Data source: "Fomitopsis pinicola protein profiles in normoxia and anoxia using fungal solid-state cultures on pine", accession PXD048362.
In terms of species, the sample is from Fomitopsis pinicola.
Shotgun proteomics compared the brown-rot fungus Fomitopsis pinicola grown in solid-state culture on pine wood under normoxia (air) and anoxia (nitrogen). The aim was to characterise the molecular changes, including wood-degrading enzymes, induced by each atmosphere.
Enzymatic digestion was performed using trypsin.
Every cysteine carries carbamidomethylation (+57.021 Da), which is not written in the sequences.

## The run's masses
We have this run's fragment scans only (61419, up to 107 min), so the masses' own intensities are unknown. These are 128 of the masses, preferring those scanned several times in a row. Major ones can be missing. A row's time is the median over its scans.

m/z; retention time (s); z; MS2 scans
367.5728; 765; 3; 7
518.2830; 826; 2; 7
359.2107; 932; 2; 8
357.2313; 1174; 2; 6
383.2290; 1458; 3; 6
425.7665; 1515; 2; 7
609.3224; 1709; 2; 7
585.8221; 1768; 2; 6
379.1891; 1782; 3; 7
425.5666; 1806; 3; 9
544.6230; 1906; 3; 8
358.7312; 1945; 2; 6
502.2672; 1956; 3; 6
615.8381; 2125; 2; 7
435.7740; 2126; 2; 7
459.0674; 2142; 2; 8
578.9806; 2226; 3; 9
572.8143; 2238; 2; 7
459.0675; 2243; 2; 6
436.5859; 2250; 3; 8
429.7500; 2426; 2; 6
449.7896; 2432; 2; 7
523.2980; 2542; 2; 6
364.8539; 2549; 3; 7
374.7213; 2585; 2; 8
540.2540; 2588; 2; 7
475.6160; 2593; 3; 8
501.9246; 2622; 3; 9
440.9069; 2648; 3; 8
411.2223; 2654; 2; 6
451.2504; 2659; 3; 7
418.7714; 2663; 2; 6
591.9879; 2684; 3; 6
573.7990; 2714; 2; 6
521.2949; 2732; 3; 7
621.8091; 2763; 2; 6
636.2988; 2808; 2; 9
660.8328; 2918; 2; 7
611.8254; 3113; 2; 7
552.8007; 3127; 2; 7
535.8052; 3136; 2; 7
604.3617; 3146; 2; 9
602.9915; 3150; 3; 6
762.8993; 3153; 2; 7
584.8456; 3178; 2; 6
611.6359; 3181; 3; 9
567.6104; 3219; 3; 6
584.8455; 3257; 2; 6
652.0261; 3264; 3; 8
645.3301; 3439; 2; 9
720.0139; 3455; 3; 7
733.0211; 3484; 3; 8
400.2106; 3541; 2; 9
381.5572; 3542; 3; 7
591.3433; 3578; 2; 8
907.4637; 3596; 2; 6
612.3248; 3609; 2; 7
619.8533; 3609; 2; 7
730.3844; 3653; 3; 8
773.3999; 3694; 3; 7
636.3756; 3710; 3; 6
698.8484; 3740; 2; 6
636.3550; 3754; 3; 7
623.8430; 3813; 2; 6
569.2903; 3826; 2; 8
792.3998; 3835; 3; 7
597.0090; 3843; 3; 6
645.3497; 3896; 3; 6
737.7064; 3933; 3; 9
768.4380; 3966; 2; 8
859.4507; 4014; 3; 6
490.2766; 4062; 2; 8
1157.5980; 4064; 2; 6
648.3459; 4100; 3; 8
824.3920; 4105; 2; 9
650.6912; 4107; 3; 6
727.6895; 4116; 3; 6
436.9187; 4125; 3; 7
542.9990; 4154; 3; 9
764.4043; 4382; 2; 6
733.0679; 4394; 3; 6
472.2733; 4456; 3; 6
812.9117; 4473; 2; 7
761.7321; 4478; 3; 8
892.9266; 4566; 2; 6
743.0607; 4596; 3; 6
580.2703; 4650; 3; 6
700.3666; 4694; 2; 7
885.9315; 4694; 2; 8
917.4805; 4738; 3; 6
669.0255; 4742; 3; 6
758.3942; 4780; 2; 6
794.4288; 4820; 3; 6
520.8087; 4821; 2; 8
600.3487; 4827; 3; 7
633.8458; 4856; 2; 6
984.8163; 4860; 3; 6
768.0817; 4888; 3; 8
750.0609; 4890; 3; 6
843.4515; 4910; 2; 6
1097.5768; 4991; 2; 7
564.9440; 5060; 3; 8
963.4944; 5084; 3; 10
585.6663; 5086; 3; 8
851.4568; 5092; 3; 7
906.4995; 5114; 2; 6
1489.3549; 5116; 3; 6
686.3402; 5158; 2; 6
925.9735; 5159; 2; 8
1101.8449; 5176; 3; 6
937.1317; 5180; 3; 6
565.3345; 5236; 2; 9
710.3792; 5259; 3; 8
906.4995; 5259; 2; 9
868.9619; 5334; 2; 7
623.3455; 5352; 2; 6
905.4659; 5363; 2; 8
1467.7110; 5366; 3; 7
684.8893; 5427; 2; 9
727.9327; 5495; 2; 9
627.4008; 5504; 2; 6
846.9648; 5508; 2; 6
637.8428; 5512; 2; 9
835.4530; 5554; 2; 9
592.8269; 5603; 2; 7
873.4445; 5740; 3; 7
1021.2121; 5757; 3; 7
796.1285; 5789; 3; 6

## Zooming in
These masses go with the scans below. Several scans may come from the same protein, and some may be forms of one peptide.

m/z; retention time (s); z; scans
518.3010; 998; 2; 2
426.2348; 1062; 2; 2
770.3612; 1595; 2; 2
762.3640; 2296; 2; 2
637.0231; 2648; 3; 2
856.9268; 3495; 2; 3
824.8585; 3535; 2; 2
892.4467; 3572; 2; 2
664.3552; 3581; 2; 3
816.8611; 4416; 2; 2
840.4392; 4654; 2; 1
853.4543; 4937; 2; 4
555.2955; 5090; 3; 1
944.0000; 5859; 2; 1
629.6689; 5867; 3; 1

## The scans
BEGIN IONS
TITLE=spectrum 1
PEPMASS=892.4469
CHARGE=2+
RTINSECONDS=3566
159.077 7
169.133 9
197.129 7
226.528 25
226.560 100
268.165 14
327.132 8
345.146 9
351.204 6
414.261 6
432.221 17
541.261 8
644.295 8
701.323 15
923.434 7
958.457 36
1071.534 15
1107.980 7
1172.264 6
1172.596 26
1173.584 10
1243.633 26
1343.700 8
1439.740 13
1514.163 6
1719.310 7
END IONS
ID: ASADPVATIGSIGPDGERA (almost certain)
Protein: ATP citrate synthase (FOMPIDRAFT_1136654, S8F2S2, Fomitopsis schrenkii)
Assignments:
b2 159.08
int. PV-CO 169.13
int. PV 197.13
int. PVA 268.17
b4-H2O 327.13
b4 345.15
y4 432.22
b6 541.26
y6 644.30
y7 701.32
y10 958.46
y11 1071.53
y12 1172.60
y13 1243.63
y15 1439.74

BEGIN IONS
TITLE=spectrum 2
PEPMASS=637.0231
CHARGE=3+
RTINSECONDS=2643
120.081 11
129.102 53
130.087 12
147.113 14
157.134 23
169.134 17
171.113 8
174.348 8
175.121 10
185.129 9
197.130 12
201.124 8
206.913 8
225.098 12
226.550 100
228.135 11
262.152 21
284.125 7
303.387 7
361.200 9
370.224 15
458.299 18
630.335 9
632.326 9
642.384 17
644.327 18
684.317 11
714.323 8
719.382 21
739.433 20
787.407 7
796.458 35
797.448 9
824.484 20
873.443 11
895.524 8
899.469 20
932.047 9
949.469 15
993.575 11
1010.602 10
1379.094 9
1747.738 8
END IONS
ID: NPVHSIAPTPVGPPSPTIK (highly likely)
Protein: ATP citrate synthase (FOMPIDRAFT_1136654, S8F2S2, Fomitopsis schrenkii)
Assignments:
y1-H2O 129.10
y1-NH3 130.09
y1 147.11
y7++ 370.22
y4 458.30
b6-H2O 630.34
y6 642.38
b7 719.38
y7 739.43
y8 796.46
y9 895.52
b9-H2O 899.47

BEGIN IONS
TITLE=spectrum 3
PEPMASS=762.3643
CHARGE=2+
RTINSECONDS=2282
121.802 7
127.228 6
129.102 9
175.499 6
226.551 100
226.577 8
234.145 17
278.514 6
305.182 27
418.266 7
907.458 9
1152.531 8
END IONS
ID: IGNSGGMM[Oxidation]DNIIASK (more likely than not); or IGNSGGM[Oxidation]MDNIIASK (less likely)
Positional isomers that this scan does not fully resolve.
Protein: ATP citrate synthase (FOMPIDRAFT_1136654, S8F2S2, Fomitopsis schrenkii)
Assignments under the best match:
y1-H2O 129.10
y2 234.15
y3 305.18
y4 418.27
y8 907.46
y11 1152.53

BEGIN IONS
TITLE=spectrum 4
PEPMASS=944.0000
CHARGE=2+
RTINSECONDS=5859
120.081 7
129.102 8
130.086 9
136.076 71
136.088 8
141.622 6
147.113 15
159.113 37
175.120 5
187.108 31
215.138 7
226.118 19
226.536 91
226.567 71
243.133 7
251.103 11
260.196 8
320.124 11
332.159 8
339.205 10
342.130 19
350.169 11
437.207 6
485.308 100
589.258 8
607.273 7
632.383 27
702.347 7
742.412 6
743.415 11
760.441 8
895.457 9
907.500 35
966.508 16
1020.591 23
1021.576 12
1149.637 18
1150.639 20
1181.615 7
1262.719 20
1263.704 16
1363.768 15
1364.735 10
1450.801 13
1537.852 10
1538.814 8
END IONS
ID: SVYSSTLEIFQFPQIK (almost certain)
Protein: ATP citrate synthase (FOMPIDRAFT_1136654, S8F2S2, Fomitopsis schrenkii)
Assignments:
F immonium 120.08
y1-H2O 129.10
y1-NH3 130.09
Y immonium 136.08
y1 147.11
a2 159.11
b2 187.11
int. TL 215.14
int. PQ 226.12
int. LE 243.13
int. YS 251.10
y2 260.20
b3-H2O 332.16
int. PQI 339.21
b3 350.17
b4 437.21
y4 485.31
b6-H2O 607.27
y5 632.38
y6-NH3 743.42
y6 760.44
y7 907.50
y8 1020.59
y9 1149.64
y9 isotope 1150.64
y10 1262.72
y11 1363.77
y12 1450.80
y13 1537.85

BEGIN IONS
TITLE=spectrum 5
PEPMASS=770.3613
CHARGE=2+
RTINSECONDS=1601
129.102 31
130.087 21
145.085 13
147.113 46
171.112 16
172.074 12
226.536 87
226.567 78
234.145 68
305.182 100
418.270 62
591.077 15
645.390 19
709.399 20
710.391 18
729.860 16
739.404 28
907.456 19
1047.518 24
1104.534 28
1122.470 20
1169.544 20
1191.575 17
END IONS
ID: IGNSGGM[Oxidation]M[Oxidation]DNIIASK (almost certain)
Protein: ATP citrate synthase (FOMPIDRAFT_1136654, S8F2S2, Fomitopsis schrenkii)
Assignments:
y1-H2O 129.10
y1-NH3 130.09
y1 147.11
b2 171.11
y2 234.15
y3 305.18
y4 418.27
y6 645.39
y8 907.46
y10-CH4SO 1047.52
y11-CH4SO 1104.53

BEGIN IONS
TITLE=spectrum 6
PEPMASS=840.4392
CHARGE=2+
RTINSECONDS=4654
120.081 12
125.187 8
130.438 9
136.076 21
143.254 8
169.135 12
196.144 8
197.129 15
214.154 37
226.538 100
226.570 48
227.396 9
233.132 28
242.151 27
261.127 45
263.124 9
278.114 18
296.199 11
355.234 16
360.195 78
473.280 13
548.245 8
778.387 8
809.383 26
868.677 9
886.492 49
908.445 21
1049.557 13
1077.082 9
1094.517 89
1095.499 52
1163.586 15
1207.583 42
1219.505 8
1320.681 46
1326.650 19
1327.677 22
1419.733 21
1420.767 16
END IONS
ID: M[Oxidation]LVLLGEVGGVEEYR (highly likely)
Protein: ATP citrate synthase (FOMPIDRAFT_1136654, S8F2S2, Fomitopsis schrenkii)
Assignments:
Y immonium 136.08
b2-CH4SO 197.13
a2 233.13
b2 261.13
b3-CH4SO 296.20
b3 360.20
b4 473.28
y7 809.38
y8 908.45
y10 1094.52
y11 1207.58
y12 1320.68
y13 1419.73

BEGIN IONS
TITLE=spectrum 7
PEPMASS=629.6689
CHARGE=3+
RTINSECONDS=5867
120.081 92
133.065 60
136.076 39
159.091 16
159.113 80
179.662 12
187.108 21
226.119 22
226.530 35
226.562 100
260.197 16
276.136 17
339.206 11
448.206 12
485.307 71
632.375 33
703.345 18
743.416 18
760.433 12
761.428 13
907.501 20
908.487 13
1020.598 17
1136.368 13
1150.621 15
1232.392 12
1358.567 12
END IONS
The same neutral mass as scan 4, at another charge and at about the same time. The peaks in common include scan 4's b2, y2, y4, y5, y6 and y7.
ID: SVYSSTLEIFQFPQIK (highly likely)
Protein: ATP citrate synthase (FOMPIDRAFT_1136654, S8F2S2, Fomitopsis schrenkii)
Assignments:
F immonium 120.08
Y immonium 136.08
a2 159.11
b2 187.11
int. PQ 226.12
y2 260.20
y4 485.31
y5 632.38
y6 760.43
y7 907.50

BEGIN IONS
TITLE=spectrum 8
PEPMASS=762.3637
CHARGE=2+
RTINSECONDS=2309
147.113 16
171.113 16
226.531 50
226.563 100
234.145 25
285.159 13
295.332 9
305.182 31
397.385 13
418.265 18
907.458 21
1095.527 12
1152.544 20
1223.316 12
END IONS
Against scan 5, this peptide measures about 16.00 Da lighter. Shared peaks include scan 5's b2, y1, y2, y3, y4 and y8.
ID: IGNSGGMM[Oxidation]DNIIASK (highly likely); or IGNSGGM[Oxidation]MDNIIASK (less likely)
Positional isomers that this scan does not fully resolve.
Protein: ATP citrate synthase (FOMPIDRAFT_1136654, S8F2S2, Fomitopsis schrenkii)
Assignments under the best match:
y1 147.11
b2 171.11
y2 234.15
b3 285.16
y3 305.18
y4 418.27
y8 907.46
y10 1095.53
y11 1152.54

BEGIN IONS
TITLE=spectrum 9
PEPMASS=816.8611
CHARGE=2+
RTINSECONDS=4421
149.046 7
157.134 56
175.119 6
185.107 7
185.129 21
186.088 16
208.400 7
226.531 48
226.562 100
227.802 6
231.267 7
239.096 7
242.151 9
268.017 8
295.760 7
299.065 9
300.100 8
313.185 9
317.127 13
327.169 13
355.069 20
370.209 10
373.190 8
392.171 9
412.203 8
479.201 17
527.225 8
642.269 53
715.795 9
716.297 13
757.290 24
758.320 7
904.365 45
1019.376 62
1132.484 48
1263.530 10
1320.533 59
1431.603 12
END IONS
ID: AIQGMLDFDYSCGR (almost certain)
Protein: ATP citrate synthase (FOMPIDRAFT_1136654, S8F2S2, Fomitopsis schrenkii)
Assignments:
a2 157.13
y1 175.12
b2 185.13
int. QG 186.09
int. IQ 242.15
b3 313.19
int. QGM 317.13
b4 370.21
y3 392.17
y4 479.20
y5 642.27
y12-H2O++ 715.80
y12-NH3++ 716.30
y6 757.29
y7 904.37
y8 1019.38
y9 1132.48
y10 1263.53
y11 1320.53

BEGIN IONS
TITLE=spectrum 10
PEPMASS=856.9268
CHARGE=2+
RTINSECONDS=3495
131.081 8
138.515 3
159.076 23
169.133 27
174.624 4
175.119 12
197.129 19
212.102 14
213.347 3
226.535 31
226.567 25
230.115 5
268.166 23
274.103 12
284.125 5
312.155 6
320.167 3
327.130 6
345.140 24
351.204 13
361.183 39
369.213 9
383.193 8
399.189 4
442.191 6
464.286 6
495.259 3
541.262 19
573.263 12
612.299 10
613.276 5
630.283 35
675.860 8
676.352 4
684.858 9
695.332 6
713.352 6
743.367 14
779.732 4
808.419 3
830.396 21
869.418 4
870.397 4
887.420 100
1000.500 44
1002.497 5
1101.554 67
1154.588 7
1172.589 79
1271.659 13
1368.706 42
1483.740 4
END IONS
Against scan 1, this peptide measures about 71.04 Da lighter. Shared peaks include scan 1's b2, b4 and b6. Moved by the same mass: that scan's y4 to 361.18 (y3 here), y6 to 573.26 (y5 here), y7 to 630.28 (y6 here), y10 to 887.42 (y9 here), y11 to 1000.50 (y10 here).
ID: ASADPVATIGSIGPDGER (almost certain)
Protein: ATP citrate synthase (FOMPIDRAFT_1136654, S8F2S2, Fomitopsis schrenkii)
Assignments:
a2 131.08
b2 159.08
int. PV-CO 169.13
y1 175.12
int. PV 197.13
b3-H2O 212.10
b3 230.12
int. PVA 268.17
int. SAD 274.10
int. ADP 284.13
int. DPV 312.16
b4-H2O 327.13
b4 345.14
y3 361.18
int. PVAT 369.21
int. ADPV 383.19
b5 442.19
b6 541.26
y5 573.26
b7 612.30
y6 630.28
y14-H2O++ 675.86
y14-NH3++ 676.35
y14++ 684.86
b8-H2O 695.33
b8 713.35
y7 743.37
b9-H2O 808.42
y8 830.40
y9-H2O 869.42
y9-NH3 870.40
y9 887.42
y10 1000.50
y11 1101.55
y12-H2O 1154.59
y12 1172.59
y13 1271.66
y14 1368.71
y15 1483.74

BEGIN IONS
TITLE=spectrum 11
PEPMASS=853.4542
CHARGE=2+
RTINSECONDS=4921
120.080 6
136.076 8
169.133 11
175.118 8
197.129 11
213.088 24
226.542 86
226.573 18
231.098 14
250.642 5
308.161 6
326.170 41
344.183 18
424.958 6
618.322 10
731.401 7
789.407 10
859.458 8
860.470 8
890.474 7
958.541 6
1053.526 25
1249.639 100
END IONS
ID: ETLLPVYTSVEEAVR (almost certain)
Protein: ATP citrate synthase (FOMPIDRAFT_1136654, S8F2S2, Fomitopsis schrenkii)
Assignments:
Y immonium 136.08
int. PV-CO 169.13
y1 175.12
int. PV 197.13
b2-H2O 213.09
b2 231.10
b3-H2O 326.17
b3 344.18
y7 789.41
y8 890.47
y9 1053.53
y11 1249.64

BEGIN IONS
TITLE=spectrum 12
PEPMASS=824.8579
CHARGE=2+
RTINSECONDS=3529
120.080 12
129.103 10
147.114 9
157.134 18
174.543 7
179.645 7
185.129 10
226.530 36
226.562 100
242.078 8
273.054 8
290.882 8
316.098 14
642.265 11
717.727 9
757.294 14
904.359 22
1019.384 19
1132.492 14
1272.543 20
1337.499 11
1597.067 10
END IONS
Compared with scan 9, this peptide measures about 15.99 Da heavier. Recurring here: scan 9's b2, y5, y6, y7, y8 and y9.
ID: AIQGM[Oxidation]LDFDYSCGR (highly likely)
Protein: ATP citrate synthase (FOMPIDRAFT_1136654, S8F2S2, Fomitopsis schrenkii)
Assignments:
F immonium 120.08
a2 157.13
b2 185.13
y5 642.27
y6 757.29
y7 904.36
y8 1019.38
y9 1132.49

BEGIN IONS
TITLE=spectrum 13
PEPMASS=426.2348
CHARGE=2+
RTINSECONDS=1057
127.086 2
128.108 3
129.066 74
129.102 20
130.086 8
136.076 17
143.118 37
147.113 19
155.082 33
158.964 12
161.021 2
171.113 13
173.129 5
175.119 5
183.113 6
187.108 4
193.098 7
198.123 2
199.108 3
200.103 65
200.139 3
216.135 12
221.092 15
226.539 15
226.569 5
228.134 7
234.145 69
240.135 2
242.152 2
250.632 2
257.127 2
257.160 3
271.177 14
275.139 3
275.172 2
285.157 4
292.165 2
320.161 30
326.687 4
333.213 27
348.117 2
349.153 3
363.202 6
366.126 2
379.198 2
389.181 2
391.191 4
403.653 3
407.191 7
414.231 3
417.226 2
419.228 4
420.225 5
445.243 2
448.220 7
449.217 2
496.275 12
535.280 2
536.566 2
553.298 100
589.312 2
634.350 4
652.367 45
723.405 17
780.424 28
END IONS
ID: AGAVGYVSK (almost certain)
Protein: ATP citrate synthase (FOMPIDRAFT_1136654, S8F2S2, Fomitopsis schrenkii)
Assignments:
b2 129.07
y1-H2O 129.10
y1-NH3 130.09
Y immonium 136.08
int. AV-CO 143.12
y1 147.11
int. AV 171.11
int. VS 187.11
int. GY-CO 193.10
b3 200.10
y2-H2O 216.14
int. GY 221.09
int. GAV 228.13
y2 234.15
int. GAVG 285.16
int. VGY 320.16
y6++ 326.69
y3 333.21
int. GYVS 407.19
precursor-H2O++ 417.23
int. VGYV 419.23
y4 496.28
y5 553.30
y6-H2O 634.35
y6 652.37
y7 723.41
y8 780.42

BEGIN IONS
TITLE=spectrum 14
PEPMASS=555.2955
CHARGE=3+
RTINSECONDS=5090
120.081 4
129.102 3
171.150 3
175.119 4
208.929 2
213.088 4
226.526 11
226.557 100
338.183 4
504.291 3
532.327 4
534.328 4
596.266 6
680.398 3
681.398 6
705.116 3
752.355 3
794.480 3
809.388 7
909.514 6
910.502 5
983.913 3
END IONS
ID: MLVLLGEVGGVEEYR (highly likely)
Protein: ATP citrate synthase (FOMPIDRAFT_1136654, S8F2S2, Fomitopsis schrenkii)
Assignments:
y1 175.12
y2 338.18
y4 596.27
y6 752.36
y7 809.39

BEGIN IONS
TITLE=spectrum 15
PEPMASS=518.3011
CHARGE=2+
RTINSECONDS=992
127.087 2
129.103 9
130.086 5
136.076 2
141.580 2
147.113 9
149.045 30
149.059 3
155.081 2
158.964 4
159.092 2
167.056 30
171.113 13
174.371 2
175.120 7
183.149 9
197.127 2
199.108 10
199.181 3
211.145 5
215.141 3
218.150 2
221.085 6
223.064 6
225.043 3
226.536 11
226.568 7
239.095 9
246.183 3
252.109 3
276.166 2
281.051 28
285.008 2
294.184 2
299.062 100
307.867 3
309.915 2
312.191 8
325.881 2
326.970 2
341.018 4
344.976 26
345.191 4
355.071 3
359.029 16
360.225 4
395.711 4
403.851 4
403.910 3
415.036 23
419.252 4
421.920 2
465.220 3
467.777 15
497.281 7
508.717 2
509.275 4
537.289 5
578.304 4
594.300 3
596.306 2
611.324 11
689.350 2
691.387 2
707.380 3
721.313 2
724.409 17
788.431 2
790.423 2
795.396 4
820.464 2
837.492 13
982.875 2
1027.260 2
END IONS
ID: TPLINHNVK (almost certain)
Protein: ATP citrate synthase (FOMPIDRAFT_1136654, S8F2S2, Fomitopsis schrenkii)
Assignments:
y1-H2O 129.10
y1-NH3 130.09
y1 147.11
a2 171.11
b2 199.11
y2 246.18
b3-H2O 294.18
b3 312.19
y3 360.23
b7++ 395.71
y7++ 419.25
int. NHNV 465.22
y8++ 467.78
y4 497.28
y5-NH3 594.30
y5 611.32
y6-NH3 707.38
y6 724.41
b7 790.42
y7-NH3 820.46
y7 837.49

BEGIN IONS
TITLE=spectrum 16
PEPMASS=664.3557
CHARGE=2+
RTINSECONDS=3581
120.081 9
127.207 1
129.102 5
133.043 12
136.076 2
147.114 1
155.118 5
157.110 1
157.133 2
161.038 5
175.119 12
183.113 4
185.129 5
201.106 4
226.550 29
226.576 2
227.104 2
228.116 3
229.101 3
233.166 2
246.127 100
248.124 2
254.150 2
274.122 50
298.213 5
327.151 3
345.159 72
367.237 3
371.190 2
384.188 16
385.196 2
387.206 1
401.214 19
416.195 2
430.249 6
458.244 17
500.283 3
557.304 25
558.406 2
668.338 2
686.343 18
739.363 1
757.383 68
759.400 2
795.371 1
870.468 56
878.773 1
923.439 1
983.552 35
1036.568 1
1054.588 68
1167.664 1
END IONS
ID: CIALIAEGVPER (almost certain)
Protein: ATP citrate synthase (FOMPIDRAFT_1136654, S8F2S2, Fomitopsis schrenkii)
Assignments:
a1 133.04
y1-H2O 157.11
int. IA-CO 157.13
y1 175.12
int. IA 185.13
int. PE 227.10
a2 246.13
int. GVP 254.15
b2 274.12
int. IAL 298.21
b3-H2O 327.15
b3 345.16
int. IAEG 371.19
y3-NH3 384.19
y3 401.21
a4 430.25
b4 458.24
y4 500.28
y5 557.30
y6-H2O 668.34
y6 686.34
y7 757.38
y8 870.47
y9 983.55
y10-H2O 1036.57
y10 1054.59
y11 1167.66

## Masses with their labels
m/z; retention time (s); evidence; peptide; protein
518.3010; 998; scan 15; TPLINHNVK; ATP citrate synthase (S8F2S2)
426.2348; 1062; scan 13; AGAVGYVSK; ATP citrate synthase (S8F2S2)
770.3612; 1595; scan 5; IGNSGGM[Oxidation]M[Oxidation]DNIIASK; ATP citrate synthase (S8F2S2)
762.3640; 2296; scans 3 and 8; IGNSGGMM[Oxidation]DNIIASK (site uncertain); ATP citrate synthase (S8F2S2)
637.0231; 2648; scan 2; NPVHSIAPTPVGPPSPTIK; ATP citrate synthase (S8F2S2)
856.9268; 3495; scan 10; ASADPVATIGSIGPDGER; ATP citrate synthase (S8F2S2)
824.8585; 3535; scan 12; AIQGM[Oxidation]LDFDYSCGR; ATP citrate synthase (S8F2S2)
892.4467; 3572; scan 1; ASADPVATIGSIGPDGERA; ATP citrate synthase (S8F2S2)
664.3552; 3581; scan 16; CIALIAEGVPER; ATP citrate synthase (S8F2S2)
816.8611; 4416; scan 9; AIQGMLDFDYSCGR; ATP citrate synthase (S8F2S2)
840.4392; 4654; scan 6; M[Oxidation]LVLLGEVGGVEEYR; ATP citrate synthase (S8F2S2)
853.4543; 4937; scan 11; ETLLPVYTSVEEAVR; ATP citrate synthase (S8F2S2)
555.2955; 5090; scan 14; MLVLLGEVGGVEEYR; ATP citrate synthase (S8F2S2)
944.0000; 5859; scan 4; SVYSSTLEIFQFPQIK; ATP citrate synthase (S8F2S2)
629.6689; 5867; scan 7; SVYSSTLEIFQFPQIK; ATP citrate synthase (S8F2S2)

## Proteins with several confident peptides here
- Scans 1, 2, 3, 4, 5, 6, 7, 8, 9, 10, 11, 12, 13, 14, 15 and 16: 11 peptides of ATP citrate synthase (FOMPIDRAFT_1136654, S8F2S2, Fomitopsis schrenkii). These scans cover residues 24-32, 85-122, 161-174, 200-214, 230-257, 289-303, 307-315 and 365-379 of its 761 residues.